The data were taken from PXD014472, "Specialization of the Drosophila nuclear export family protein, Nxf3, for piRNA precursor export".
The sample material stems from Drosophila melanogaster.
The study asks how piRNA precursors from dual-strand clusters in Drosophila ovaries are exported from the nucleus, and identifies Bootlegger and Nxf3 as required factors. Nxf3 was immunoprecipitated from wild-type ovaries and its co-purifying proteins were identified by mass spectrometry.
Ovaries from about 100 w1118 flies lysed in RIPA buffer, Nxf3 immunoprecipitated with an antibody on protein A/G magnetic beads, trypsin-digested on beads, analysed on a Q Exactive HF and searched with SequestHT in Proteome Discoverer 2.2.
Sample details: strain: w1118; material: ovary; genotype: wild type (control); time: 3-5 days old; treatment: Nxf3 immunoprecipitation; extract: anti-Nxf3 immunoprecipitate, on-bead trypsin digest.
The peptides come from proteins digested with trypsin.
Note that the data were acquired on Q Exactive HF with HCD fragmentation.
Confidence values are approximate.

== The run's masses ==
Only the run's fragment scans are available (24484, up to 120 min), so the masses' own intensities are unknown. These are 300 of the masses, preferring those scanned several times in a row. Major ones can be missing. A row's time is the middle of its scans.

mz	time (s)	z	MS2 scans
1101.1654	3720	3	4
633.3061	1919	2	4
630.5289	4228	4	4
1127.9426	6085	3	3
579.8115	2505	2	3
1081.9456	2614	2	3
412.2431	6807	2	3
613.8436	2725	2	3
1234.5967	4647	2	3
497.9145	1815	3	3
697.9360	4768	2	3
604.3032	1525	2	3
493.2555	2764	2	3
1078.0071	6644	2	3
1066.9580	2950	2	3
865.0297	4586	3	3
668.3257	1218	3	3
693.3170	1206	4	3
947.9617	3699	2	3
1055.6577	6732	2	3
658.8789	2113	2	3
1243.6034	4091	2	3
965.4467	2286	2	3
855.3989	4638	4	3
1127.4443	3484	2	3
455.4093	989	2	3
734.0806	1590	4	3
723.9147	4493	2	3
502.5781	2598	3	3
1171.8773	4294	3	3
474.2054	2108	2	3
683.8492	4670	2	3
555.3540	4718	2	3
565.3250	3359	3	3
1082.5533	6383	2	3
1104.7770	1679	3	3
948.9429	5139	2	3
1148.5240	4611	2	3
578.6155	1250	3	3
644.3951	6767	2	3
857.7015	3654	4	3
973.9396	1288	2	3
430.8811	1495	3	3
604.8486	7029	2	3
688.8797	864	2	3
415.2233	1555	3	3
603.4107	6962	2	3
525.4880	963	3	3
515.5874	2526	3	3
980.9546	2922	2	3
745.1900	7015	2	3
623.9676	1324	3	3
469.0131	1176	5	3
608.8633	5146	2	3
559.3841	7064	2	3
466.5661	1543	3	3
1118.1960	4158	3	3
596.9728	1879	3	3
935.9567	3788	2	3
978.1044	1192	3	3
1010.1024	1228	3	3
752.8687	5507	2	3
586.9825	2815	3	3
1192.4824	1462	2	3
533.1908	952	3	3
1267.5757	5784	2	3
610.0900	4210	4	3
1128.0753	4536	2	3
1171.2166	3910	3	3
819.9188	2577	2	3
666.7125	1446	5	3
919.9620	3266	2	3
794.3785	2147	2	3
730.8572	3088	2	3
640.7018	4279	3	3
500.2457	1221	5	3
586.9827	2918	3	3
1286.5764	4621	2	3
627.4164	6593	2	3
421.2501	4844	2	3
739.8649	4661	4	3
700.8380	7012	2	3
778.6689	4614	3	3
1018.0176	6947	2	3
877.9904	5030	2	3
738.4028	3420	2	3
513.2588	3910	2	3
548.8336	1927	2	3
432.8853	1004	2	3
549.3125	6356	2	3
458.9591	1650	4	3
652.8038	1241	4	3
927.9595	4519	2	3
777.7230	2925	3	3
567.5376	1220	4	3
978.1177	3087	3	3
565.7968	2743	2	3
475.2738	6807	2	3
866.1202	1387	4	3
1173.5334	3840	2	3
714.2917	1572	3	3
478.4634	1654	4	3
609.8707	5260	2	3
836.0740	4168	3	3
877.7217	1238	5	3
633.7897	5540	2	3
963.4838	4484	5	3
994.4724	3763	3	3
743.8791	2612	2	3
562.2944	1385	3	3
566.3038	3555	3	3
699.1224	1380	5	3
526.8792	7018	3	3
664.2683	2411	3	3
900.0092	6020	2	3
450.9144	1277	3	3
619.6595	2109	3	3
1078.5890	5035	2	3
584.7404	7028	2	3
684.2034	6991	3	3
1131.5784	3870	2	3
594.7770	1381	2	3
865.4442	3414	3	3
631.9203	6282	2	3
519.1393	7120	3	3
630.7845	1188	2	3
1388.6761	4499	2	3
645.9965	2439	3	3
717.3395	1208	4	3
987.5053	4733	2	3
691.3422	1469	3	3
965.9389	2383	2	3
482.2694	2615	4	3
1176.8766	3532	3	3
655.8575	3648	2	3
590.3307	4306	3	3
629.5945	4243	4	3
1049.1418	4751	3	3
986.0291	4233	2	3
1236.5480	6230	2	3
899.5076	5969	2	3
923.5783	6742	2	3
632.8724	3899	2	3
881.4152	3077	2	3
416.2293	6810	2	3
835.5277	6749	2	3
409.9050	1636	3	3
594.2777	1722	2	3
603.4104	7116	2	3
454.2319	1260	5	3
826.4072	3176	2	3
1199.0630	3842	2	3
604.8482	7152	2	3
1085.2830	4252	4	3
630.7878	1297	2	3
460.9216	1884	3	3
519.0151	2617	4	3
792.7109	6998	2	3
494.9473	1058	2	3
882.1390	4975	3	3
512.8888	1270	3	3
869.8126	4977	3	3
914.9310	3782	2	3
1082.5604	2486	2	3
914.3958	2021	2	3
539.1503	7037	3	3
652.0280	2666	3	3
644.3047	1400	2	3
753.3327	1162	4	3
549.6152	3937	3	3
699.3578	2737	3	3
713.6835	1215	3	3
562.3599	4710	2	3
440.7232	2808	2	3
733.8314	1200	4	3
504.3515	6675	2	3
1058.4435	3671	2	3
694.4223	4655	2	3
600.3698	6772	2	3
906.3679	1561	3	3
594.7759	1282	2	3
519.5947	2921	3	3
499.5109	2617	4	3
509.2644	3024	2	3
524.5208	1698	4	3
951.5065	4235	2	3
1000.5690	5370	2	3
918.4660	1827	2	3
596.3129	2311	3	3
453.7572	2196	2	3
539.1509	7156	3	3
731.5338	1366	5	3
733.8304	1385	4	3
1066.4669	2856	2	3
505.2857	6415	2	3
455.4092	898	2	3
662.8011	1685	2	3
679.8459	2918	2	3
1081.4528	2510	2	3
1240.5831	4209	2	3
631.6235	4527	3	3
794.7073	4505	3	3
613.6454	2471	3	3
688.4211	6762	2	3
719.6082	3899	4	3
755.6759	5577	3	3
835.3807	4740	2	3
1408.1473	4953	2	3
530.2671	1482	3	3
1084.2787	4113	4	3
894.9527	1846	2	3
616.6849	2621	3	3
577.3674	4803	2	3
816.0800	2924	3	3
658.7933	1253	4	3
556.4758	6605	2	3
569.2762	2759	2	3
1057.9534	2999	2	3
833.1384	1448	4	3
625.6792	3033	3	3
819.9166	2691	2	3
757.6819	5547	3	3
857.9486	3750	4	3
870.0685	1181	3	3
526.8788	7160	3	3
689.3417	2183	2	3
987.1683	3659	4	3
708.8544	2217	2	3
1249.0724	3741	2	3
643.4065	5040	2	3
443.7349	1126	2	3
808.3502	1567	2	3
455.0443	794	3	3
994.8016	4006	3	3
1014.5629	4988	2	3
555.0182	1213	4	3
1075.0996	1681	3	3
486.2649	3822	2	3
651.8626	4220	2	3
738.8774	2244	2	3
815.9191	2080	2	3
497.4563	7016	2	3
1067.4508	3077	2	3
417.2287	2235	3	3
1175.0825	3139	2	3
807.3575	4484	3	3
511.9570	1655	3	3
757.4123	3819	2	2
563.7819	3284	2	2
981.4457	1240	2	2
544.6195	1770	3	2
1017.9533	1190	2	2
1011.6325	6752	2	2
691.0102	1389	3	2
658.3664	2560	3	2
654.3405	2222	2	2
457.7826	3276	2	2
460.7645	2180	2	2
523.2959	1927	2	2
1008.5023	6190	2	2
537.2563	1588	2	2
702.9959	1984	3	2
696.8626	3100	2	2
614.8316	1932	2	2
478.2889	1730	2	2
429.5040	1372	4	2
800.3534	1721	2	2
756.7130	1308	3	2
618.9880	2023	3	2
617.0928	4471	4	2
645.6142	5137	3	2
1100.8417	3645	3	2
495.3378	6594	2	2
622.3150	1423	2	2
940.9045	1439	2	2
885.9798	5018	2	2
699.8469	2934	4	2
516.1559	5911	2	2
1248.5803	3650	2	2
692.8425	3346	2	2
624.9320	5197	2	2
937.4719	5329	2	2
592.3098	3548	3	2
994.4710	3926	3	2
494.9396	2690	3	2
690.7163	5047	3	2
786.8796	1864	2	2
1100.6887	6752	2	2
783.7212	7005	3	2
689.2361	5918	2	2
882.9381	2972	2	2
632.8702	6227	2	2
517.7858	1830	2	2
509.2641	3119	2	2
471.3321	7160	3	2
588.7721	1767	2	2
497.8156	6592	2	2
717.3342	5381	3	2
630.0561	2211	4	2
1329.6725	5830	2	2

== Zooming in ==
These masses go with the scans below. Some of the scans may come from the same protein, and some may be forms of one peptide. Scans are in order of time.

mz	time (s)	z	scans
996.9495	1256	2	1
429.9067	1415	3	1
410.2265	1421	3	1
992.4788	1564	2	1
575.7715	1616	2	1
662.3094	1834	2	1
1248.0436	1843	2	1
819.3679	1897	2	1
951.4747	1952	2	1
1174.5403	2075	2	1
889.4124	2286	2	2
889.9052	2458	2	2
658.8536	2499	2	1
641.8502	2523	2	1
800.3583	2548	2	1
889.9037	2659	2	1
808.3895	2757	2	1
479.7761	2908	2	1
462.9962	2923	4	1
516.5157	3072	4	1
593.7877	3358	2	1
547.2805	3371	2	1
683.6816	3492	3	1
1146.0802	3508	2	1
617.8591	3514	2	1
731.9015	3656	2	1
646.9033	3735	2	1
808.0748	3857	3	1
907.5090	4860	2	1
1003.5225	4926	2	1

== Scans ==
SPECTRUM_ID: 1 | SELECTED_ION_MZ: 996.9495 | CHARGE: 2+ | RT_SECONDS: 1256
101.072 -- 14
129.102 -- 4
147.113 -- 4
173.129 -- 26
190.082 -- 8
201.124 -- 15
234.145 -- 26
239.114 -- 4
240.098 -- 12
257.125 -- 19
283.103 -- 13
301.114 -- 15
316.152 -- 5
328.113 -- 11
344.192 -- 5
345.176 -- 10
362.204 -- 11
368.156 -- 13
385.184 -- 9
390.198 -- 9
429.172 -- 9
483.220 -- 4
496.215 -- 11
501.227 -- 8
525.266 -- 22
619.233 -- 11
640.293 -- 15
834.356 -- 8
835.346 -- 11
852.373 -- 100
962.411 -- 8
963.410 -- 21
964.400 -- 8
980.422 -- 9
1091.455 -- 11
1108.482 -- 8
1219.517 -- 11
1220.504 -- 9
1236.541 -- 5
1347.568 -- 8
Peak assignments: 101.07 -> immonium Q, 129.10 -> y1-H2O, 147.11 -> y1, 173.13 -> a2, 201.12 -> b2, 234.15 -> y2, 257.13 -> internal QQ, 301.11 -> internal DGQ, 316.15 -> b3, 328.11 -> internal PDD, 344.19 -> y3-H2O, 345.18 -> y3-NH3, 362.20 -> y3, 385.18 -> internal QQQ, 429.17 -> internal DGQQ, 483.22 -> b5-H2O, 501.23 -> b5, 525.27 -> y4, 619.23 -> internal PDDYQ, 640.29 -> y5, 834.36 -> y7-H2O, 835.35 -> y7-NH3, 852.37 -> y7, 962.41 -> y8-H2O, 963.41 -> y8-NH3, 980.42 -> y8, 1091.46 -> y9-NH3, 1108.48 -> y9, 1219.52 -> y10-NH3, 1236.54 -> y10, 1347.57 -> y11-NH3
Rank 1: SIDGQQQQQQPDDYQSK
Conf.: confident, 99%

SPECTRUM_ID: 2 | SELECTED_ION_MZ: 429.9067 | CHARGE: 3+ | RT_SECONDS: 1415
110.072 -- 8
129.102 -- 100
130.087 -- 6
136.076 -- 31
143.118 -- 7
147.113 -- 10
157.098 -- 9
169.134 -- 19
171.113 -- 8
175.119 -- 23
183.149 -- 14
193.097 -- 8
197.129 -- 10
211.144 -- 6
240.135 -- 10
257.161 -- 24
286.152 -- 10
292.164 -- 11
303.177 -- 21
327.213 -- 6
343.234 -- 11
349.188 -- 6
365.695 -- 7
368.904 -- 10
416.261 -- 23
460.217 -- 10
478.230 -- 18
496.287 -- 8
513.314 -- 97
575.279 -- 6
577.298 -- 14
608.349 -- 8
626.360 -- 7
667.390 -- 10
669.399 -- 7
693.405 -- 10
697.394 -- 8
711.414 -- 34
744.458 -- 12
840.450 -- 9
Peak assignments: 129.10 -> a2, 136.08 -> immonium Y, 157.10 -> b2, 175.12 -> y1, 183.15 -> internal PI-CO, 211.14 -> internal PI, 257.16 -> y4++, 286.15 -> y2-NH3, 292.16 -> a3, 303.18 -> y2, 349.19 -> internal GYK, 416.26 -> y3, 478.23 -> internal GYKE, 496.29 -> y4-NH3, 513.31 -> y4, 577.30 -> b5, 693.41 -> y6-H2O, 711.41 -> y6, 840.45 -> y7
Rank 1: VGYKEPTPIQR
Conf.: confident, 99%

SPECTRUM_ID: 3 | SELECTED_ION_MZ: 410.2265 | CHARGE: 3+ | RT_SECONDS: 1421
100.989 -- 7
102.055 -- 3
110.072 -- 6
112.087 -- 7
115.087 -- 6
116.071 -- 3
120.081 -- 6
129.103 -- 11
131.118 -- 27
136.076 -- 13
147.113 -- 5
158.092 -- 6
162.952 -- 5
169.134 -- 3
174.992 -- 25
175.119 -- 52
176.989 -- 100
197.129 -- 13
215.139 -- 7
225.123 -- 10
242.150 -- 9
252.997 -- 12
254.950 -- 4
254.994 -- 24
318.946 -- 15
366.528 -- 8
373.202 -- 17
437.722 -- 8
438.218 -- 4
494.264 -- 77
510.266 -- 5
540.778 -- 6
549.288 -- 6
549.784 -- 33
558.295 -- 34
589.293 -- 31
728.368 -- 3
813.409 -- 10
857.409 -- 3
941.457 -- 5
Peak assignments: 102.06 -> immonium E, 112.09 -> immonium R-NH3, 158.09 -> y1-NH3, 175.12 -> y1, 225.12 -> b2-NH3, 242.15 -> b2, 373.20 -> y6++, 437.72 -> y7++, 494.26 -> y8++, 549.29 -> y9-H2O++, 549.78 -> y9-NH3++, 558.30 -> y9++, 589.29 -> y5, 728.37 -> y6-NH3, 857.41 -> y7-NH3
Rank 1: LQLERPTTDR
Conf.: confident, 99%

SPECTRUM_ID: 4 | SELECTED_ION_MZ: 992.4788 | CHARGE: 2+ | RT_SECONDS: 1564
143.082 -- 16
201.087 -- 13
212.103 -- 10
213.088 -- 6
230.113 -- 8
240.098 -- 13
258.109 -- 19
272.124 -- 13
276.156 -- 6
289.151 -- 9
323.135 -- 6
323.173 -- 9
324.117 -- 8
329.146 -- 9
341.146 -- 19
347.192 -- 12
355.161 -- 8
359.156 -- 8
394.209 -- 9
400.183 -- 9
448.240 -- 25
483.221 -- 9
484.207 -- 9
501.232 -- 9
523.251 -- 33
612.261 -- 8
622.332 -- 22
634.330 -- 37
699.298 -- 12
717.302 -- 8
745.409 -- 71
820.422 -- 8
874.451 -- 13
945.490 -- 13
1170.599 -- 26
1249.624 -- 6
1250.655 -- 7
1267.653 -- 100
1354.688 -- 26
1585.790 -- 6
Peak assignments: 143.08 -> b2, 201.09 -> internal AE, 212.10 -> internal QT-H2O, 230.11 -> internal QT, 240.10 -> internal EQ-H2O, 258.11 -> internal EQ, 272.12 -> b3, 276.16 -> y2, 323.17 -> internal PPQ, 329.15 -> internal AEQ, 341.15 -> internal EQT-H2O, 347.19 -> y3, 359.16 -> internal EQT, 394.21 -> internal PPQA, 400.18 -> b4, 448.24 -> y4, 483.22 -> b5-H2O, 484.21 -> b5-NH3, 501.23 -> b5, 523.25 -> internal PPQAE, 612.26 -> b6-H2O, 634.33 -> y12++, 699.30 -> b7-H2O, 717.30 -> b7, 745.41 -> y7, 874.45 -> y8, 945.49 -> y9, 1170.60 -> y11, 1267.65 -> y12, 1354.69 -> y13
Rank 1: AAEQTESPPQAEPTVTAEK
Conf.: confident, 99%

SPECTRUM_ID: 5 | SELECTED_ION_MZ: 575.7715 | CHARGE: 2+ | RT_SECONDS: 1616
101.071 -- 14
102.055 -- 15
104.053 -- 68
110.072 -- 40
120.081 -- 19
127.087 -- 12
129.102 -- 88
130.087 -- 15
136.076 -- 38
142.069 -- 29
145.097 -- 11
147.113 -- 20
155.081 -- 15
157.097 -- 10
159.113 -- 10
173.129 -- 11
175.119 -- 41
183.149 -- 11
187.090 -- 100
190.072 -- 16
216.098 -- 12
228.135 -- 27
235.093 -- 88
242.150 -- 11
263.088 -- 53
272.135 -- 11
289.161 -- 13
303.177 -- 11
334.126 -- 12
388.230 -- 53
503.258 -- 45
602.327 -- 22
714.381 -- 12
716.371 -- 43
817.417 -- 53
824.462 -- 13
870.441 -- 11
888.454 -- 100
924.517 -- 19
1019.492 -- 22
Peak assignments: 104.05 -> immonium M, 175.12 -> y1, 216.10 -> internal TN, 235.09 -> a2, 263.09 -> b2, 272.14 -> y2-NH3, 289.16 -> y2, 334.13 -> b3, 388.23 -> y3, 503.26 -> y4, 602.33 -> y5, 716.37 -> y6, 817.42 -> y7, 870.44 -> y8-H2O, 888.45 -> y8, 1019.49 -> y9
Rank 1: MMATNVDVNR
Conf.: confident, 99%

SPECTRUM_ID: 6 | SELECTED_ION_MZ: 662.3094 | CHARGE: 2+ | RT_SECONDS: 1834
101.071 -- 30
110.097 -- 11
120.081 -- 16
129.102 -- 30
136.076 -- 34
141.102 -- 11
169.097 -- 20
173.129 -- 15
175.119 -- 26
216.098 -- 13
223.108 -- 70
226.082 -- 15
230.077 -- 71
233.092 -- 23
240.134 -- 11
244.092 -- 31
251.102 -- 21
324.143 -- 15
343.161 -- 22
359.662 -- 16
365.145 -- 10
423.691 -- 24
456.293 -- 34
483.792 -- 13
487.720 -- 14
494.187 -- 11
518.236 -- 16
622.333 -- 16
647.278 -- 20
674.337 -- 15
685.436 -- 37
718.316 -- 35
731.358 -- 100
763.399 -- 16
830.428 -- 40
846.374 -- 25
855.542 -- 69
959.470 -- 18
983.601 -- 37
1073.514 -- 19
Peak assignments: 101.07 -> immonium Q, 136.08 -> immonium Y, 175.12 -> y1, 223.11 -> a2, 233.09 -> b2-H2O, 251.10 -> b2, 343.16 -> internal NEV, 365.15 -> b3, 494.19 -> b4, 674.34 -> y5, 731.36 -> y6, 830.43 -> y7, 959.47 -> y8, 1073.51 -> y9
Rank 1: SYNEVGGWQQR
Conf.: confident, 99%

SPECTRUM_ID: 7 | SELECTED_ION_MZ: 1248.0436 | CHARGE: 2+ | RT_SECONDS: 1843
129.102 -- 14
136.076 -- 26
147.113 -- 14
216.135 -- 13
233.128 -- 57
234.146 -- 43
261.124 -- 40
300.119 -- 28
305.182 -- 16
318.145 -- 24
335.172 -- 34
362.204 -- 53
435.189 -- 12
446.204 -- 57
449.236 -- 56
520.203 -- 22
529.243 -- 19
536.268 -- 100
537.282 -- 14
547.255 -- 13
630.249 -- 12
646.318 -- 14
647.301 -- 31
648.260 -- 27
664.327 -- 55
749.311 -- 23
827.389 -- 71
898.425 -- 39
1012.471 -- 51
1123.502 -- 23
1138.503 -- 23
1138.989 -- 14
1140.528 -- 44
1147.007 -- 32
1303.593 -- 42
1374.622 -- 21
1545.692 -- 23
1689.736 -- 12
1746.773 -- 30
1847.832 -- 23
Peak assignments: 129.10 -> y1-H2O, 136.08 -> immonium Y, 147.11 -> y1, 216.14 -> y2-H2O, 233.13 -> internal PY-CO, 234.15 -> y2, 261.12 -> internal PY, 300.12 -> b3, 305.18 -> y3, 318.15 -> internal PYG, 362.20 -> y4, 446.20 -> internal PYGQ, 449.24 -> y5, 520.20 -> b5, 536.27 -> y6, 547.26 -> internal PYGQT, 630.25 -> b6-H2O, 646.32 -> y7-H2O, 647.30 -> y7-NH3, 648.26 -> b6, 664.33 -> y7, 749.31 -> b7, 827.39 -> y8, 898.43 -> y9, 1012.47 -> y10, 1123.50 -> y11-NH3, 1138.50 -> y23-NH3++, 1140.53 -> y11, 1147.01 -> y23++, 1303.59 -> y12, 1374.62 -> y13, 1545.69 -> y15, 1689.74 -> y17, 1746.77 -> y18, 1847.83 -> y19
Rank 1: SDPYGQTGGSGNAYQNAYQSSGASK
Conf.: confident, 99%

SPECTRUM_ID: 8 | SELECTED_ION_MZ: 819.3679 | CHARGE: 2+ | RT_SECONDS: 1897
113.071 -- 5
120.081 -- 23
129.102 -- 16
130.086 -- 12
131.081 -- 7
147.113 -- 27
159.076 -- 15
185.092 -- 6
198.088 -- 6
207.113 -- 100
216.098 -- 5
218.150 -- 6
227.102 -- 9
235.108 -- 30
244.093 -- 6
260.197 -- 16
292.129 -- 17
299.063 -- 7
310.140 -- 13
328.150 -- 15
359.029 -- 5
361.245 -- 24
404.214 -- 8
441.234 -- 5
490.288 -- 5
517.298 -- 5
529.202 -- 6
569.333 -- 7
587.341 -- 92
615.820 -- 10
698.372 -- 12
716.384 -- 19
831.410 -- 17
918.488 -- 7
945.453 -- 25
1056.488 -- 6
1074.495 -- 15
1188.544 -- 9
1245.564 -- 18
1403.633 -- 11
Peak assignments: 120.08 -> immonium F, 129.10 -> y1-H2O, 130.09 -> y1-NH3, 131.08 -> internal GT-CO, 147.11 -> y1, 159.08 -> internal GT, 198.09 -> internal GTG-H2O, 207.11 -> a2, 216.10 -> internal GTG, 227.10 -> internal EP, 235.11 -> b2, 244.09 -> internal NE, 260.20 -> y2, 292.13 -> b3, 310.14 -> internal PET-H2O, 328.15 -> internal PET, 361.25 -> y3, 441.23 -> internal PETL, 490.29 -> y4, 569.33 -> y5-H2O, 587.34 -> y5, 698.37 -> y6-H2O, 716.38 -> y6, 831.41 -> y7, 945.45 -> y8, 1056.49 -> y9-H2O, 1074.50 -> y9, 1188.54 -> y10, 1245.56 -> y11, 1403.63 -> y13
Rank 1: SFGTGNENDEPETLK
Conf.: confident, 99%

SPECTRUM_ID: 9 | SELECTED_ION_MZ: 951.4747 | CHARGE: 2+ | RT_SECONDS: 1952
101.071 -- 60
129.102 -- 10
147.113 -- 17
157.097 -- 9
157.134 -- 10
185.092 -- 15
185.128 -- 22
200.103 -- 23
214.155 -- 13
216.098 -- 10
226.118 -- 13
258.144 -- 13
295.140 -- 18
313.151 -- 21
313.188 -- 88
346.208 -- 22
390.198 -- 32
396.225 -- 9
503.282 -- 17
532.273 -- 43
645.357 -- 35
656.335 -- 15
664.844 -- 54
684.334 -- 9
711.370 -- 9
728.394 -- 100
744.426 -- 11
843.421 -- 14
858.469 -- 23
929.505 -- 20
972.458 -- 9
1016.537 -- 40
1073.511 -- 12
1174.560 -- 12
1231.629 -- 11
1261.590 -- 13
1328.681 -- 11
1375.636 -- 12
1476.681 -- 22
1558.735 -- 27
Peak assignments: 101.07 -> immonium Q, 129.10 -> y1-H2O, 147.11 -> y1, 157.13 -> a2, 185.13 -> b2, 200.10 -> internal AQ, 216.10 -> internal TN, 226.12 -> internal PQ, 258.14 -> y2-H2O, 313.19 -> b3, 390.20 -> y3, 503.28 -> y4, 711.37 -> b7-NH3, 728.39 -> b7, 843.42 -> y7, 972.46 -> y8, 1073.51 -> y9, 1174.56 -> b11, 1261.59 -> y11, 1375.64 -> y12, 1476.68 -> y13
Rank 1: IAQITNSTTEDPQINEK
Conf.: confident, 99%

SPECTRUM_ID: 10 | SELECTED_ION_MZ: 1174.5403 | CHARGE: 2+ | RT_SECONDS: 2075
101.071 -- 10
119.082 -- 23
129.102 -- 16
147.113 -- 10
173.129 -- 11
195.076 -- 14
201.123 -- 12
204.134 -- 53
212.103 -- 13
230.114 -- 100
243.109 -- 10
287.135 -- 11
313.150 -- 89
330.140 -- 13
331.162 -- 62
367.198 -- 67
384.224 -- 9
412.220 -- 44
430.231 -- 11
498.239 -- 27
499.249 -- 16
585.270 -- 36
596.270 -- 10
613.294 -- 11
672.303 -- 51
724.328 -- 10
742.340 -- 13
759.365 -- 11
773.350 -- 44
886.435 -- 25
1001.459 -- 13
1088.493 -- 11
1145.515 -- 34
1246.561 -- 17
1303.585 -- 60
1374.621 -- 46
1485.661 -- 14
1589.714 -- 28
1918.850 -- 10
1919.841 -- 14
Peak assignments: 101.07 -> immonium Q, 129.10 -> y1-H2O, 147.11 -> y1, 173.13 -> internal TV-CO, 201.12 -> internal TV, 204.13 -> y2, 212.10 -> b2-H2O, 230.11 -> b2, 243.11 -> internal NQ, 287.14 -> internal SQA, 313.15 -> b3-H2O, 330.14 -> internal SNQ, 331.16 -> b3, 367.20 -> y3, 412.22 -> b4-H2O, 430.23 -> b4, 498.24 -> y4, 499.25 -> b5-H2O, 585.27 -> y5, 613.29 -> b6-H2O, 672.30 -> y6, 742.34 -> b7-NH3, 759.37 -> b7, 773.35 -> y7, 886.44 -> y8, 1001.46 -> y9, 1088.49 -> y10, 1145.52 -> y11, 1246.56 -> y12, 1303.59 -> y13, 1374.62 -> y14, 1485.66 -> y15-NH3, 1589.71 -> y16, 1918.85 -> y19, 1919.84 -> y19 M+1
Rank 1: TQTVSNQSQAGTGSDLTSSMYGK
Conf.: confident, 99%

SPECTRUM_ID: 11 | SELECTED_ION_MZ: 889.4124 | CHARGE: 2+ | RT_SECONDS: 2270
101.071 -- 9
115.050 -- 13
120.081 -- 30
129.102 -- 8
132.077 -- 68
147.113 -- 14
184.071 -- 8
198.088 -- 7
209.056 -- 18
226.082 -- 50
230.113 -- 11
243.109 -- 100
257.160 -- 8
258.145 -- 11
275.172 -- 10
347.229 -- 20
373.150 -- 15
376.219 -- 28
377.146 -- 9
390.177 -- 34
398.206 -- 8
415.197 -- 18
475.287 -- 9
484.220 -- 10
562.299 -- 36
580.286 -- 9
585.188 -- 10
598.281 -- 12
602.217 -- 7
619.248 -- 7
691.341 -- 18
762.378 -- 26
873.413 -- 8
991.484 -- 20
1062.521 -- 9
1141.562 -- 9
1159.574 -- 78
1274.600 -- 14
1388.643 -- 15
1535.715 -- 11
Peak assignments: 101.07 -> immonium Q, 120.08 -> immonium F, 129.10 -> y1-H2O, 147.11 -> y1, 226.08 -> b2-NH3, 230.11 -> internal TQ, 243.11 -> b2, 257.16 -> y2-H2O, 258.15 -> y2-NH3, 275.17 -> y2, 373.15 -> b3-NH3, 376.22 -> y3, 377.15 -> internal FND, 390.18 -> b3, 398.21 -> internal PATQ, 562.30 -> y4, 580.29 -> y10++, 598.28 -> internal PATQAE, 602.22 -> b5-NH3, 619.25 -> b5, 691.34 -> y5, 762.38 -> y6, 873.41 -> y7-NH3, 991.48 -> y8, 1062.52 -> y9, 1141.56 -> y10-H2O, 1159.57 -> y10, 1274.60 -> y11, 1388.64 -> y12, 1535.72 -> y13
Rank 1: NQFNDPATQAEWTQK
Conf.: confident, 99%

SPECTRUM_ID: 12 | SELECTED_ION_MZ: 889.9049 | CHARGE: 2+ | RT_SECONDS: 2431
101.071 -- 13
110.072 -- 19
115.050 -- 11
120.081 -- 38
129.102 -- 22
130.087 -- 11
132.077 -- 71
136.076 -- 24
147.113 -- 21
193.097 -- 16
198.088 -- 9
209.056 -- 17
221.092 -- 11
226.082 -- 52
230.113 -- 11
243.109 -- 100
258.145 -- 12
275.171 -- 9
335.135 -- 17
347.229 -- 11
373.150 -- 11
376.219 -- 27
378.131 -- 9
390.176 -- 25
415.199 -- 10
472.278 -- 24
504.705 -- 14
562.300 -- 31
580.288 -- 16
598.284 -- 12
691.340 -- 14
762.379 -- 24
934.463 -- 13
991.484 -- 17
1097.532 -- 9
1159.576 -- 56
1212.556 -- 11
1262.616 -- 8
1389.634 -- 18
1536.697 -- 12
Compared with scan 11, this peptide measures about 0.98 Da heavier. Recurring here: that scan's y2, y3, y4, y5, y6, y8, y10 and y10++. Moved by the same mass: scan 11's y12 to 1389.63, y13 to 1536.70.
Peak assignments: 101.07 -> immonium Q, 120.08 -> immonium F, 129.10 -> y1-H2O, 130.09 -> y1-NH3, 147.11 -> y1, 226.08 -> b2-NH3, 230.11 -> internal TQ, 243.11 -> b2, 258.15 -> y2-NH3, 275.17 -> y2, 373.15 -> b3-NH3, 376.22 -> y3, 378.13 -> internal FN(+0.98)D, 390.18 -> b3, 562.30 -> y4, 580.29 -> y10++, 598.28 -> internal PATQAE, 691.34 -> y5, 762.38 -> y6, 991.48 -> y8, 1159.58 -> y10, 1389.63 -> y12, 1536.70 -> y13
Rank 1: NQFN(+0.98)DPATQAEWTQK
Conf.: confident, 98%

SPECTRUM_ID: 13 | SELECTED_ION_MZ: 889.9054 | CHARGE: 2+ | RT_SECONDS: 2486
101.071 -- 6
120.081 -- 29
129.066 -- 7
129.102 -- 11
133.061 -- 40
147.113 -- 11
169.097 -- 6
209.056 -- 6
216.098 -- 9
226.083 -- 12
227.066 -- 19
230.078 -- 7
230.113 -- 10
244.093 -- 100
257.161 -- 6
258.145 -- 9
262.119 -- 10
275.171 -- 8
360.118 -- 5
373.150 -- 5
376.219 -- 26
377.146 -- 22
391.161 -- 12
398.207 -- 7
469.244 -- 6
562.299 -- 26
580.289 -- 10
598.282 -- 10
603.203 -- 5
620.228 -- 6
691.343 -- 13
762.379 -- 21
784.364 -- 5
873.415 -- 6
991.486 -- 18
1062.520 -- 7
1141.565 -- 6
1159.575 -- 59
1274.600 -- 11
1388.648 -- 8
Same precursor as scan 12. A modification may sit on another residue here, which would move the fragments between the two sites. The peaks in common include that scan's y2, y3, y4, y5, y6, y8, y10 and y10++.
Peak assignments: 101.07 -> immonium Q, 120.08 -> immonium F, 129.10 -> y1-H2O, 147.11 -> y1, 169.10 -> internal PA, 216.10 -> a2, 226.08 -> b2-H2O, 227.07 -> b2-NH3, 230.08 -> internal ND, 230.11 -> internal TQ, 244.09 -> b2, 257.16 -> y2-H2O, 258.15 -> y2-NH3, 262.12 -> internal FN, 275.17 -> y2, 373.15 -> b3-H2O, 376.22 -> y3, 377.15 -> internal FND, 391.16 -> b3, 469.24 -> internal PATQA, 562.30 -> y4, 580.29 -> y10++, 598.28 -> internal PATQAE, 603.20 -> b5-NH3, 620.23 -> b5, 691.34 -> y5, 762.38 -> y6, 873.42 -> y7-NH3, 991.49 -> y8, 1062.52 -> y9, 1141.57 -> y10-H2O, 1159.58 -> y10, 1274.60 -> y11, 1388.65 -> y12
Rank 1: N(+0.98)QFNDPATQAEWTQK
Conf.: probable, 95%
Next best: NQ(+0.98)FNDPATQAEWTQK - unlikely, 5%

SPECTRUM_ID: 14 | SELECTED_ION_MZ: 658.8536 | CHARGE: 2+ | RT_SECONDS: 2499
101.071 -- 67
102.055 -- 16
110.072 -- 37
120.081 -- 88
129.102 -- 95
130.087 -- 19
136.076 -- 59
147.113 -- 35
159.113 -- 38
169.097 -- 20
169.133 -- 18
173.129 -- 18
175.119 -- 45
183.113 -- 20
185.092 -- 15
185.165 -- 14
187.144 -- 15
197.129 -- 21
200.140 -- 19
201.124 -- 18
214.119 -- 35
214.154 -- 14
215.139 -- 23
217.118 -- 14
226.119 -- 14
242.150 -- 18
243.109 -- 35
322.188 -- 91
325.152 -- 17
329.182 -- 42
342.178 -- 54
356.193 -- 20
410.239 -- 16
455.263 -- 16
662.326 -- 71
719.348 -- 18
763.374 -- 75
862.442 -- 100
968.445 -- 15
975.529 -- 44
Peak assignments: 101.07 -> immonium Q, 120.08 -> immonium F, 173.13 -> internal VT-CO, 175.12 -> y1, 183.11 -> internal VT-H2O, 201.12 -> internal VT, 214.12 -> b2, 214.15 -> internal QL-CO, 226.12 -> internal PQ, 242.15 -> internal QL, 243.11 -> internal NQ, 322.19 -> y2, 325.15 -> b3-NH3, 342.18 -> b3, 356.19 -> internal NQL, 455.26 -> b4, 662.33 -> y5, 763.37 -> y6, 862.44 -> y7, 975.53 -> y8
Rank 1: VNQLVTPQDFR
Conf.: confident, 99%

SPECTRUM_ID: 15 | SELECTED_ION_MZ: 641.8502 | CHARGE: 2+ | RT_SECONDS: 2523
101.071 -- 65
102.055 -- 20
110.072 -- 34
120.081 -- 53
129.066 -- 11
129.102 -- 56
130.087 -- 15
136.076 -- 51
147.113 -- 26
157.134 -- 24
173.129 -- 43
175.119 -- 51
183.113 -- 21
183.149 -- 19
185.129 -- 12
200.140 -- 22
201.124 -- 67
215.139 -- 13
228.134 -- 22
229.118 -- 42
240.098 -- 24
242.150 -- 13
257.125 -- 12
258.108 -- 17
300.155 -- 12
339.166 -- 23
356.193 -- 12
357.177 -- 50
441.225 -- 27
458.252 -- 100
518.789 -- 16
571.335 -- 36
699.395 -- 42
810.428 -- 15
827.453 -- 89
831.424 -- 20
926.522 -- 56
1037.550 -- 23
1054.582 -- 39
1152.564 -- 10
Peak assignments: 101.07 -> immonium Q, 102.06 -> immonium E, 175.12 -> y1, 200.14 -> internal QV-CO, 201.12 -> a2, 228.13 -> internal QV, 229.12 -> b2, 240.10 -> internal EQ-H2O, 242.15 -> internal QL, 257.13 -> internal QQ, 258.11 -> internal EQ, 339.17 -> b3-H2O, 356.19 -> internal QVQ, 357.18 -> b3, 441.23 -> y3-NH3, 458.25 -> y3, 571.34 -> y4, 699.40 -> y5, 810.43 -> y6-NH3, 827.45 -> y6, 926.52 -> y7, 1037.55 -> y8-NH3, 1054.58 -> y8
Rank 1: VEQVQQLPWR
Conf.: confident, 99%

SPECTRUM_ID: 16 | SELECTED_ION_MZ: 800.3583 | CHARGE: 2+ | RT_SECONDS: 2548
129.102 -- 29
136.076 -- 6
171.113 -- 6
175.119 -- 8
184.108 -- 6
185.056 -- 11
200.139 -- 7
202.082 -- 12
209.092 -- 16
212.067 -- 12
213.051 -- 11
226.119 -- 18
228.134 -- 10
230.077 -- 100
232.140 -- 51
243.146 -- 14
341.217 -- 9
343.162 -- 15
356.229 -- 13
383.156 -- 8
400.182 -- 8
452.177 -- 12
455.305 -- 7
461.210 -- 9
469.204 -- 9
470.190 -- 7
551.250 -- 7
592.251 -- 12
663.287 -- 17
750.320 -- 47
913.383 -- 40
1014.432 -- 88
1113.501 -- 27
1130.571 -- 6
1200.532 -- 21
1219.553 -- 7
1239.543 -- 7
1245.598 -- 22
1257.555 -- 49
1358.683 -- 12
Peak assignments: 136.08 -> immonium Y, 171.11 -> internal LG, 175.12 -> y1, 200.14 -> internal NL-CO, 202.08 -> a2, 212.07 -> b2-H2O, 213.05 -> b2-NH3, 228.13 -> internal NL, 230.08 -> b2, 232.14 -> y2, 343.16 -> b3, 383.16 -> b4-NH3, 400.18 -> b4, 461.21 -> y4, 469.20 -> b5-H2O, 470.19 -> b5-NH3, 592.25 -> y5, 663.29 -> y6, 750.32 -> y7, 913.38 -> y8, 1014.43 -> y9, 1113.50 -> y10, 1200.53 -> y11, 1239.54 -> y12-H2O, 1257.56 -> y12
Rank 1: DNLGSVTYSAMNDGR
Conf.: confident, 99%

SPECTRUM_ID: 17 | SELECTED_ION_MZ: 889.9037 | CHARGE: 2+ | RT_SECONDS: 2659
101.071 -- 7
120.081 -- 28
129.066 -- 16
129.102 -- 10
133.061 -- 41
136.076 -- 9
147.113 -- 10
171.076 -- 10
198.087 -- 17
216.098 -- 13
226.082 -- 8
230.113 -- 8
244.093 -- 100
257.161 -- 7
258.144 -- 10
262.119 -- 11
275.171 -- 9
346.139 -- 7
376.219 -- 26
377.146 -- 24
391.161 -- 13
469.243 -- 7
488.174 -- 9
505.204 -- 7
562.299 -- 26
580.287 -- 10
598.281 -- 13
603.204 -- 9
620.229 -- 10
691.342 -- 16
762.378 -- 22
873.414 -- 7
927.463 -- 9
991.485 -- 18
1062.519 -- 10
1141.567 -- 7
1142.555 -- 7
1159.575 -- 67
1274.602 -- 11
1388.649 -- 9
The same precursor as scan 12, but 4 min later. A modification may sit on another residue here, which would move the fragments between the two sites. Recurring here: scan 12's y2, y3, y4, y5, y6, y8, y10 and y10++.
Peak assignments: 101.07 -> immonium Q, 120.08 -> immonium F, 129.10 -> y1-H2O, 147.11 -> y1, 216.10 -> a2, 226.08 -> b2-H2O, 230.11 -> internal TQ, 244.09 -> b2, 257.16 -> y2-H2O, 258.14 -> y2-NH3, 262.12 -> internal FN, 275.17 -> y2, 376.22 -> y3, 377.15 -> internal FND, 391.16 -> b3, 469.24 -> internal PATQA, 488.17 -> b4-NH3, 505.20 -> b4, 562.30 -> y4, 580.29 -> y10++, 598.28 -> internal PATQAE, 603.20 -> b5-NH3, 620.23 -> b5, 691.34 -> y5, 762.38 -> y6, 873.41 -> y7-NH3, 991.49 -> y8, 1062.52 -> y9, 1141.57 -> y10-H2O, 1142.56 -> y10-NH3, 1159.58 -> y10, 1274.60 -> y11, 1388.65 -> y12
Rank 1: N(+0.98)QFNDPATQAEWTQK
Conf.: probable, 85%
Next best: NQ(+0.98)FNDPATQAEWTQK - unlikely, 15%

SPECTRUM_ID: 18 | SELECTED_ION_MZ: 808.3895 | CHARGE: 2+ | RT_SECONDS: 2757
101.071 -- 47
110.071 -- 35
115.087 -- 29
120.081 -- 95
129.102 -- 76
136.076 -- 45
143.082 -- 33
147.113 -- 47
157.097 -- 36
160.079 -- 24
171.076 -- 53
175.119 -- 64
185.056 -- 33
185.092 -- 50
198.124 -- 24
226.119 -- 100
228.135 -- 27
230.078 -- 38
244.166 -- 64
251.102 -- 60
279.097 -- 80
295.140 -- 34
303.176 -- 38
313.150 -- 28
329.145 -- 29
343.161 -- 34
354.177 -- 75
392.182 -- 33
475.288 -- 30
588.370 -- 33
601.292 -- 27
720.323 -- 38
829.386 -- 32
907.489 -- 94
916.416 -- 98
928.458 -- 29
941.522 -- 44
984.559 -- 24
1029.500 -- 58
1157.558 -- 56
Peak assignments: 101.07 -> immonium Q, 120.08 -> immonium F, 136.08 -> immonium Y, 175.12 -> y1, 354.18 -> internal PQQ, 829.39 -> y7, 916.42 -> y8, 1029.50 -> y9, 1157.56 -> y10
Rank 1: MTPQQISGAYTFDR as its M+1 isotope
Conf.: probable, 90%

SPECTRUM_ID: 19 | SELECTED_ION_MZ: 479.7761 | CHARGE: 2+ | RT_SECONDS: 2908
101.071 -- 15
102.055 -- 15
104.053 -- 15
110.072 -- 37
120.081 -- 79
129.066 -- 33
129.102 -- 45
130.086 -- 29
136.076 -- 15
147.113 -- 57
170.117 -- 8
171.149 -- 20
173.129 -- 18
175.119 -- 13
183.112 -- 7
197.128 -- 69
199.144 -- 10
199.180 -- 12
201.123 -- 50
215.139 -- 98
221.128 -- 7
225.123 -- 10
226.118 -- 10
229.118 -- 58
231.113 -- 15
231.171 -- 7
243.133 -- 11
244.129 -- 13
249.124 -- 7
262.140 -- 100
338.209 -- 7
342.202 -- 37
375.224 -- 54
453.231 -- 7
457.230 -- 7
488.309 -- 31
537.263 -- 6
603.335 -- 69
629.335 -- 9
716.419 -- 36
Peak assignments: 102.06 -> a1, 129.10 -> y1-H2O, 130.09 -> y1-NH3, 147.11 -> y1, 201.12 -> internal ID-CO, 215.14 -> a2, 225.12 -> b2-H2O, 229.12 -> internal ID, 243.13 -> b2, 244.13 -> y2-H2O, 262.14 -> y2, 338.21 -> b3-H2O, 342.20 -> internal IID, 375.22 -> y3, 453.23 -> b4-H2O, 457.23 -> internal DIID, 488.31 -> y4, 603.34 -> y5, 716.42 -> y6
Rank 1: EIIDIIDK
Conf.: confident, 98%

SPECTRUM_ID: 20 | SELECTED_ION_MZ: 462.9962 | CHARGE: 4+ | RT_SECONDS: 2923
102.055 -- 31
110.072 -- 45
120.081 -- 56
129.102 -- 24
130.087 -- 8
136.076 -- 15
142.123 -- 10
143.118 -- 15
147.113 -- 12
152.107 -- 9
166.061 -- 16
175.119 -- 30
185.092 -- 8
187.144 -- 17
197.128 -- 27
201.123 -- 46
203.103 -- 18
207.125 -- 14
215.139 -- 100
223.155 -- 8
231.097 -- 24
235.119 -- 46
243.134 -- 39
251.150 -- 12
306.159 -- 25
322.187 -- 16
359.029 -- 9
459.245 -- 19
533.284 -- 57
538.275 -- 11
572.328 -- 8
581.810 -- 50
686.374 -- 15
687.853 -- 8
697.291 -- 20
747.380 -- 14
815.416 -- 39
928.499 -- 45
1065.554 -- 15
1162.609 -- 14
Peak assignments: 102.06 -> immonium E, 110.07 -> immonium H, 120.08 -> immonium F, 175.12 -> y1, 203.10 -> internal TE-CO, 207.13 -> internal PH-CO, 215.14 -> a2, 223.16 -> internal HL-CO, 231.10 -> internal TE, 235.12 -> internal PH, 243.13 -> b2, 251.15 -> internal HL, 322.19 -> y2, 459.25 -> y3, 533.28 -> y8++, 572.33 -> y4, 581.81 -> y9++, 686.37 -> y5, 687.85 -> y11-H2O++, 747.38 -> y12++, 815.42 -> y6, 928.50 -> y7, 1065.55 -> y8, 1162.61 -> y9
Rank 1: LELTETPHLENLHFR
Conf.: confident, 99%

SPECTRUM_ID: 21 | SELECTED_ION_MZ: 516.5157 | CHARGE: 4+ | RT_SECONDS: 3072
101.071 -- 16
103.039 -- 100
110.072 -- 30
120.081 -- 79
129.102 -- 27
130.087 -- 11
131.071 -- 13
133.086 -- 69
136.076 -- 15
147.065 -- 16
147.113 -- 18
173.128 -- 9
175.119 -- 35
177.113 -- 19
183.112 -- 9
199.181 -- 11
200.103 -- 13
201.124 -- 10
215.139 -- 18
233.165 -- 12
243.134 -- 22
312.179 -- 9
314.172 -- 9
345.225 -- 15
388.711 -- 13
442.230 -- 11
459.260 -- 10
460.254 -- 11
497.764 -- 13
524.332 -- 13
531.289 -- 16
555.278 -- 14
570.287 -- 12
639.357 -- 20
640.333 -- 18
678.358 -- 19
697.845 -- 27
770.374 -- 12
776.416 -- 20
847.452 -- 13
Peak assignments: 101.07 -> immonium Q, 110.07 -> immonium H, 120.08 -> immonium F, 175.12 -> y1, 200.10 -> internal AQ, 215.14 -> a2, 243.13 -> b2, 312.18 -> y2, 314.17 -> b3, 388.71 -> y6++, 442.23 -> b4, 497.76 -> y8++, 524.33 -> y4, 555.28 -> y9++, 570.29 -> b5, 639.36 -> y5, 640.33 -> y11++, 697.85 -> y12++, 776.42 -> y6, 847.45 -> y7
Rank 1: LEAQQVN(+0.98)GLDFAHDVLHR
Conf.: probable, 90%

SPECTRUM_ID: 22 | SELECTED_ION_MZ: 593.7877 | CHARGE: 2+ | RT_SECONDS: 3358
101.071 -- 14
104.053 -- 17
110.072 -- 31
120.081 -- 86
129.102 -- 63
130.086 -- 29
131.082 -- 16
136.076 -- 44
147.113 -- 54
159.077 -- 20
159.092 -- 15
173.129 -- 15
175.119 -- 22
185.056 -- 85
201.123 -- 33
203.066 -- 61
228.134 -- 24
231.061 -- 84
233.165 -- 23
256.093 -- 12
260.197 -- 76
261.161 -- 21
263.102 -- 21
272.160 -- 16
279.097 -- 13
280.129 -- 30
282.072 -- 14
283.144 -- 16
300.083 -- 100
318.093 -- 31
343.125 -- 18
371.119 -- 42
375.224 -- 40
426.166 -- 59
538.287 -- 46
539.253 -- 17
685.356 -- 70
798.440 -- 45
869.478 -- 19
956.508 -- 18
Peak assignments: 120.08 -> immonium F, 129.10 -> y1-H2O, 130.09 -> y1-NH3, 131.08 -> internal SA-CO, 136.08 -> immonium Y, 147.11 -> y1, 159.08 -> internal SA, 203.07 -> a2, 231.06 -> b2, 233.17 -> internal LF-CO, 260.20 -> y2, 261.16 -> internal LF, 272.16 -> internal SAL, 279.10 -> internal YD, 300.08 -> b3-H2O, 318.09 -> b3, 371.12 -> b4-H2O, 375.22 -> y3, 426.17 -> internal FYD, 538.29 -> y4, 539.25 -> internal LFYD, 685.36 -> y5, 798.44 -> y6, 869.48 -> y7, 956.51 -> y8
Rank 1: DDSALFYDLK
Conf.: confident, 99%

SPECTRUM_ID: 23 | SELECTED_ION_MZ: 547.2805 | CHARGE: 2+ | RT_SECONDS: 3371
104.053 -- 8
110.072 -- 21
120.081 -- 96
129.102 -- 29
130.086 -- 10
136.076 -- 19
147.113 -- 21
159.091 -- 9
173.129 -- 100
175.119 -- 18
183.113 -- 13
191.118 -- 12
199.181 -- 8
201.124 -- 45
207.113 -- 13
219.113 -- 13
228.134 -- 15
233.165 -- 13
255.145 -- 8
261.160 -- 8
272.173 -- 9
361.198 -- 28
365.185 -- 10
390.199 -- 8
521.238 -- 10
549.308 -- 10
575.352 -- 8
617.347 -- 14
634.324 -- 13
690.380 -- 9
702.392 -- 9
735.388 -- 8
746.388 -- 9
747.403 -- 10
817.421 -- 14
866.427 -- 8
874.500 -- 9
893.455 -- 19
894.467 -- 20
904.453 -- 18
Peak assignments: 104.05 -> immonium M, 129.10 -> y1-H2O, 130.09 -> y1-NH3, 147.11 -> y1, 159.09 -> immonium W, 228.13 -> b2, 365.19 -> y3, 549.31 -> y5, 735.39 -> y6, 866.43 -> y7
Rank 1: LNMWALSMK
Conf.: probable, 90%

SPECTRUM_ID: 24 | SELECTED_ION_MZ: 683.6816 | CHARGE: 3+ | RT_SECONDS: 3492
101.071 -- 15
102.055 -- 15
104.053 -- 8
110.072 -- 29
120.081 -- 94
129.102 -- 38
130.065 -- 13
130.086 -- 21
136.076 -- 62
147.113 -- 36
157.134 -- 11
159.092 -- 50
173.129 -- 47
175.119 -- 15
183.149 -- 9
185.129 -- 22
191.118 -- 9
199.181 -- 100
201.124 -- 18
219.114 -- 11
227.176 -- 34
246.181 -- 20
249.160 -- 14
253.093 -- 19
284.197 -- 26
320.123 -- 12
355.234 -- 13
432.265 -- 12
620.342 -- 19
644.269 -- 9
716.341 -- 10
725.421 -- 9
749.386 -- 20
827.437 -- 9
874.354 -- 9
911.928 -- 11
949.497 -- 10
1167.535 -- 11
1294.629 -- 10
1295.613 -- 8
Peak assignments: 102.06 -> immonium E, 110.07 -> immonium H, 129.10 -> y1-H2O, 130.09 -> y1-NH3, 136.08 -> immonium Y, 147.11 -> y1, 159.09 -> immonium W, 173.13 -> internal SL-CO, 199.18 -> a2, 201.12 -> internal SL, 227.18 -> b2, 246.18 -> y2, 253.09 -> internal DH, 432.27 -> y3, 620.34 -> y5, 716.34 -> y12++, 749.39 -> y6, 911.93 -> y15++, 949.50 -> y8, 1294.63 -> y11
Rank 1: LLYLDHDTESLESTWVK
Conf.: confident, 99%

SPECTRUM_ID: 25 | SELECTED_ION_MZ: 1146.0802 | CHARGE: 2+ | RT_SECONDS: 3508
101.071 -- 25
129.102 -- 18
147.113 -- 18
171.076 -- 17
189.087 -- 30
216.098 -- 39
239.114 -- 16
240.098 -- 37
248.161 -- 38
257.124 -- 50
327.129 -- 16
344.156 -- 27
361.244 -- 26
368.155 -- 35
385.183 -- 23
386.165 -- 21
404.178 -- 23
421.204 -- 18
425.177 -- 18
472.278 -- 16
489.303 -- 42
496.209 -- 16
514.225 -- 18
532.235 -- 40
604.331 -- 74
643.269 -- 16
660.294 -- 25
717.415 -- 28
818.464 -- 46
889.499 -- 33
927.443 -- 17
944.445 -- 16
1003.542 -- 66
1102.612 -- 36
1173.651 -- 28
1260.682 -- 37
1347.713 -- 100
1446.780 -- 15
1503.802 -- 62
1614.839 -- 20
Peak assignments: 101.07 -> immonium Q, 129.10 -> y1-H2O, 147.11 -> y1, 171.08 -> b2-H2O, 189.09 -> b2, 216.10 -> internal SQ, 248.16 -> y2, 257.12 -> internal QQ, 344.16 -> internal SQQ, 361.24 -> y3, 385.18 -> internal QQQ, 386.17 -> b4-H2O, 404.18 -> b4, 472.28 -> y4-NH3, 489.30 -> y4, 514.23 -> b5-H2O, 532.24 -> b5, 604.33 -> y5, 643.27 -> b6-NH3, 660.29 -> b6, 717.42 -> y6, 818.46 -> y7, 889.50 -> y8, 944.45 -> b9, 1003.54 -> y9, 1102.61 -> y10, 1173.65 -> y11, 1260.68 -> y12, 1347.71 -> y13, 1446.78 -> y14, 1503.80 -> y15, 1614.84 -> y16-NH3
Rank 1: STSQQQQGVSSAVNATIDQLTK
Conf.: confident, 99%

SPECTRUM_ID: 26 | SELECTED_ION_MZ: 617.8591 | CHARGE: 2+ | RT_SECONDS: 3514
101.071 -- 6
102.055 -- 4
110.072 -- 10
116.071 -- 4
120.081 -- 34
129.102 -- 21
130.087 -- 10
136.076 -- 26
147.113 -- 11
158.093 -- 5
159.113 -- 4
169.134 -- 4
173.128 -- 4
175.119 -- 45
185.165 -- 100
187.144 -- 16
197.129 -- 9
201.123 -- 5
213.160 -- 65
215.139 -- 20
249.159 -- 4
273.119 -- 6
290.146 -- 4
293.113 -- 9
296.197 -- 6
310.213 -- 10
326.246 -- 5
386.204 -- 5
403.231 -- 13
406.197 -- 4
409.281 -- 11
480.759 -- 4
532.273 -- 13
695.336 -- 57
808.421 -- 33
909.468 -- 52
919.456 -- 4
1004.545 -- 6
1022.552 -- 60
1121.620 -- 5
Peak assignments: 102.06 -> immonium E, 136.08 -> immonium Y, 158.09 -> y1-NH3, 175.12 -> y1, 185.17 -> a2, 187.14 -> internal LT-CO, 197.13 -> internal LT-H2O, 213.16 -> b2, 215.14 -> internal LT, 273.12 -> y2-NH3, 290.15 -> y2, 293.11 -> internal YE, 326.25 -> b3, 386.20 -> y3-NH3, 403.23 -> y3, 406.20 -> internal IYE, 409.28 -> b4-H2O, 532.27 -> y4, 695.34 -> y5, 808.42 -> y6, 909.47 -> y7, 1004.55 -> y8-H2O, 1022.55 -> y8, 1121.62 -> y9
Rank 1: LVLTIYELDR
Conf.: confident, 99%

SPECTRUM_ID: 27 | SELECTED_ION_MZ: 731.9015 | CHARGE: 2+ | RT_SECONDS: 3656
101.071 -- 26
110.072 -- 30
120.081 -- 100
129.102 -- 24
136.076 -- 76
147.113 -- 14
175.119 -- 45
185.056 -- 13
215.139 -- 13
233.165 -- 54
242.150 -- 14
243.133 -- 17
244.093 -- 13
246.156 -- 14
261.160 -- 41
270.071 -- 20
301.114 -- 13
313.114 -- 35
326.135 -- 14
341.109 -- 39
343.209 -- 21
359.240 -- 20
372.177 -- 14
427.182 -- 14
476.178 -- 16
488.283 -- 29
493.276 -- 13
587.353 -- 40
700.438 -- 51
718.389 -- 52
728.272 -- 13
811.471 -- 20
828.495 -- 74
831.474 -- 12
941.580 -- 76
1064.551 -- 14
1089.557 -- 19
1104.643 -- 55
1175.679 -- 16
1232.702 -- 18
Peak assignments: 101.07 -> immonium Q, 120.08 -> immonium F, 129.10 -> y1-H2O, 147.11 -> y1, 233.17 -> a2, 261.16 -> b2, 372.18 -> internal IEE, 493.28 -> y5, 718.39 -> y7, 831.47 -> y8, 1089.56 -> y10
Rank 1: FLIEELPQGAFAK
Conf.: confident, 99%

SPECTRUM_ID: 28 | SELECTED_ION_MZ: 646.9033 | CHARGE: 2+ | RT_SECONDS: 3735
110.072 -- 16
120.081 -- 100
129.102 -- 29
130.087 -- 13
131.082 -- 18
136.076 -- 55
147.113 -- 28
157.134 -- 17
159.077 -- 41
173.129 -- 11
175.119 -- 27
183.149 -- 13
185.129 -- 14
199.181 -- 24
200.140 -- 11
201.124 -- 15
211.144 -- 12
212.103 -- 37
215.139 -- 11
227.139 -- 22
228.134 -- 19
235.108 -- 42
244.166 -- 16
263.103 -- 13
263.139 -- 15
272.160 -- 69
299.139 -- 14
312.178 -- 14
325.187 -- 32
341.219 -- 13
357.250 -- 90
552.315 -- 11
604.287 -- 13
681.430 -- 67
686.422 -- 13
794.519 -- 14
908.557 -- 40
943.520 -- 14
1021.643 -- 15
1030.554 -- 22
Peak assignments: 129.10 -> y1-H2O, 130.09 -> y1-NH3, 131.08 -> a2, 147.11 -> y1, 157.13 -> internal AL-CO, 159.08 -> b2, 183.15 -> internal LP-CO, 185.13 -> internal AL, 200.14 -> internal IN-CO, 211.14 -> internal LP, 212.10 -> internal PN, 228.13 -> internal IN, 244.17 -> a3, 272.16 -> b3, 325.19 -> internal NLP, 341.22 -> y6++, 357.25 -> y3, 681.43 -> y6, 794.52 -> y7, 908.56 -> y8, 1021.64 -> y9
Rank 1: SALINLPNIPLK
Conf.: confident, 99%

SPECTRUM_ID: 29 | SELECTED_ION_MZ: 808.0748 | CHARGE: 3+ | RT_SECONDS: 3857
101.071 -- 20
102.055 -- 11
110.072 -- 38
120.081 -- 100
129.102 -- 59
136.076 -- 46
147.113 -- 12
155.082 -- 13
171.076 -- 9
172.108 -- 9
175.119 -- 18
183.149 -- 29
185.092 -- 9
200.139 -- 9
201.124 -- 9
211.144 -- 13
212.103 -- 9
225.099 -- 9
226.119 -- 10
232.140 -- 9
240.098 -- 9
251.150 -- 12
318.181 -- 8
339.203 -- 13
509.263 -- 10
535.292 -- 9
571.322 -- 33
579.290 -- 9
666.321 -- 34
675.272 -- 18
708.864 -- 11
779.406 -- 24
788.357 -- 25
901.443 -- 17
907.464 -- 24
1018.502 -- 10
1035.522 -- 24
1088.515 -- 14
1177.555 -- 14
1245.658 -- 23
Peak assignments: 101.07 -> immonium Q, 102.06 -> immonium E, 110.07 -> immonium H, 120.08 -> immonium F, 136.08 -> immonium Y, 175.12 -> y1, 183.15 -> internal PI-CO, 201.12 -> internal LS, 211.14 -> internal PI, 225.10 -> internal SH, 339.20 -> internal PIQ, 509.26 -> y8-H2O++, 579.29 -> y4, 666.32 -> y5, 675.27 -> b6, 779.41 -> y6, 788.36 -> b7, 901.44 -> b8, 907.46 -> y7, 1018.50 -> y8-NH3, 1035.52 -> y8, 1177.56 -> b10, 1245.66 -> y10
Rank 1: YSHSAEILFEPIQQLSFQER
Conf.: confident, 99%

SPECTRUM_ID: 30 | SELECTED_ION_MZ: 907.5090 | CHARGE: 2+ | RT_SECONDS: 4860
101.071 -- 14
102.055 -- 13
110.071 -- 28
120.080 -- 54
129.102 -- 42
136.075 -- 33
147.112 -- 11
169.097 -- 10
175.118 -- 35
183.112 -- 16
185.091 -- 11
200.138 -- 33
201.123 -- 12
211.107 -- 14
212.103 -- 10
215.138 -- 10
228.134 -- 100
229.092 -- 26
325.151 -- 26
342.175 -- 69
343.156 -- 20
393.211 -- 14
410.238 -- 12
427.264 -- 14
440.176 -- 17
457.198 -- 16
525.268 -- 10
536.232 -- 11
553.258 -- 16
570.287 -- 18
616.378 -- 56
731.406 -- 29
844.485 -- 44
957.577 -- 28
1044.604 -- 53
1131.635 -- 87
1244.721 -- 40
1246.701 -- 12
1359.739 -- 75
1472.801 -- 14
Peak assignments: 175.12 -> y1, 183.11 -> internal LS-H2O, 200.14 -> a2, 201.12 -> internal LS, 211.11 -> b2-NH3, 215.14 -> internal TL, 228.13 -> b2, 229.09 -> internal NN, 325.15 -> b3-NH3, 342.18 -> b3, 553.26 -> b5-NH3, 570.29 -> b5, 616.38 -> y5, 731.41 -> y6, 844.49 -> y7, 957.58 -> y8, 1044.60 -> y9, 1131.64 -> y10, 1244.72 -> y11, 1359.74 -> y12
Rank 1: INNLDLSSLLDNTLLR
Conf.: confident, 99%

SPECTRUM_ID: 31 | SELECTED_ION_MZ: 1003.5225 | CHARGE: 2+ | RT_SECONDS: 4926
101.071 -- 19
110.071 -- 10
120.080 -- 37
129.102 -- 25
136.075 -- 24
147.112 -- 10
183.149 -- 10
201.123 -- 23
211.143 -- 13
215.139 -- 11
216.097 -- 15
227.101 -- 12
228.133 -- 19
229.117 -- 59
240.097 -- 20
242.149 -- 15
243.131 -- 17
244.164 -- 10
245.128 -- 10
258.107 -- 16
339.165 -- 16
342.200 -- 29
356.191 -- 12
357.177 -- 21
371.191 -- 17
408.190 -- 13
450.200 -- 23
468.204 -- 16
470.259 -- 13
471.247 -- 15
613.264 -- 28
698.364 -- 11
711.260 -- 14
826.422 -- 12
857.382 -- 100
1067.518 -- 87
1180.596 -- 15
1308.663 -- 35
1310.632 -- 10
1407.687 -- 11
Peak assignments: 101.07 -> immonium Q, 120.08 -> immonium F, 129.10 -> y1-H2O, 136.08 -> immonium Y, 147.11 -> y1, 183.15 -> internal IP-CO, 201.12 -> a2, 211.14 -> internal IP, 215.14 -> internal IE-CO, 228.13 -> internal QV, 229.12 -> b2, 240.10 -> internal EQ-H2O, 242.15 -> internal GAI, 243.13 -> internal IE, 245.13 -> internal PF, 258.11 -> internal EQ, 339.17 -> internal EQV-H2O, 342.20 -> b3, 356.19 -> internal QVGA, 357.18 -> internal EQV, 371.19 -> internal IEQ, 408.19 -> internal PFY, 450.20 -> y4, 470.26 -> internal IEQV, 471.25 -> b4, 613.26 -> y5, 698.36 -> b6, 826.42 -> b8, 857.38 -> y7, 1067.52 -> y9, 1180.60 -> y10, 1308.66 -> y12
Rank 1: DLIEQVGAIPLPFYGMDK
Conf.: confident, 99%

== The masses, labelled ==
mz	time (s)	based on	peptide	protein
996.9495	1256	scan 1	SIDGQQQQQQPDDYQSK	lig
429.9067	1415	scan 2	VGYKEPTPIQR	Probable ATP-dependent RNA helicase DDX23 (Q9VJ74)
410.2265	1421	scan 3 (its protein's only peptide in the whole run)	LQLERPTTDR	non-specific serine/threonine protein kinase (L0CPD7) (rests on one peptide)
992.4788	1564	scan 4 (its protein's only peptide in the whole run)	AAEQTESPPQAEPTVTAEK	ref(2)P (rests on one peptide)
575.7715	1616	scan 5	MMATNVDVNR	fs(1)M3
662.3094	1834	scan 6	SYNEVGGWQQR	fs(1)M3
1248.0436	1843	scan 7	SDPYGQTGGSGNAYQNAYQSSGASK	lig
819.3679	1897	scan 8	SFGTGNENDEPETLK	fs(1)M3
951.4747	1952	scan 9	IAQITNSTTEDPQINEK	lig
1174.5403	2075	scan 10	TQTVSNQSQAGTGSDLTSSMYGK	lig
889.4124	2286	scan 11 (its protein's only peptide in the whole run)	NQFNDPATQAEWTQK	zip (rests on one peptide)
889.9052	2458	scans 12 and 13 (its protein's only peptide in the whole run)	NQFN(+0.98)DPATQAEWTQK	zip (rests on one peptide)
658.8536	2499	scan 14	VNQLVTPQDFR	fs(1)M3
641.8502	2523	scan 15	VEQVQQLPWR	fs(1)M3
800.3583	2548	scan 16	DNLGSVTYSAMNDGR	lig
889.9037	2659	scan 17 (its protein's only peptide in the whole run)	N(+0.98)QFNDPATQAEWTQK (site uncertain)	zip (rests on one peptide)
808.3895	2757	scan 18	MTPQQISGAYTFDR as its M+1 isotope	fs(1)M3
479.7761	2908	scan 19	EIIDIIDK	Probable ATP-dependent RNA helicase DDX23 (Q9VJ74)
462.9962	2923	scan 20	LELTETPHLENLHFR	fs(1)M3
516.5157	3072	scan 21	LEAQQVN(+0.98)GLDFAHDVLHR	fs(1)M3
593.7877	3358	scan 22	DDSALFYDLK	Probable ATP-dependent RNA helicase DDX23 (Q9VJ74)
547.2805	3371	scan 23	LNMWALSMK	Cyp12a4
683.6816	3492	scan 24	LLYLDHDTESLESTWVK	fs(1)M3
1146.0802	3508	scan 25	STSQQQQGVSSAVNATIDQLTK	lig
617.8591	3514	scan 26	LVLTIYELDR	fs(1)M3
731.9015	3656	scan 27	FLIEELPQGAFAK	lig
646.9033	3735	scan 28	SALINLPNIPLK	Cyp12a4 (or a close relative)
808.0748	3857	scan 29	YSHSAEILFEPIQQLSFQER	fs(1)M3
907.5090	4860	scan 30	INNLDLSSLLDNTLLR	fs(1)M3
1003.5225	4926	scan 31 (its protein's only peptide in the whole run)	DLIEQVGAIPLPFYGMDK	Clp (rests on one peptide)

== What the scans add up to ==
- Scans 1, 7, 9, 10, 16, 25 and 27: 7 peptides of Protein lingerer (lig, Q86S05). These scans cover residues 72-88, 120-132, 625-641, 672-718, 1096-1110 and 1217-1239 of its 1375 residues.
- Scans 2, 19 and 22: 3 peptides of Probable ATP-dependent RNA helicase DDX23 (Dmel\CG10333, Q9VJ74). These scans cover residues 404-422 and 773-782 of its 822 residues.
- Scans 5, 6, 8, 14, 15, 18, 20, 21, 24, 26, 29 and 30: 12 peptides of Female sterile (1) M3 (fs(1)M3, Q9W451). These scans cover residues 250-259, 511-525, 568-578, 677-694, 957-971, 1058-1097, 1147-1156, 1501-1517, 1731-1750 and 1780-1790 of its 1836 residues.
- Scans 23 and 28: 2 peptides of Probable cytochrome P450 12a4, mitochondrial (Cyp12a4, Q9VE00). These scans cover residues 53-61 and 517-528 of its 536 residues. 1 of the peptides could also come from a close relative.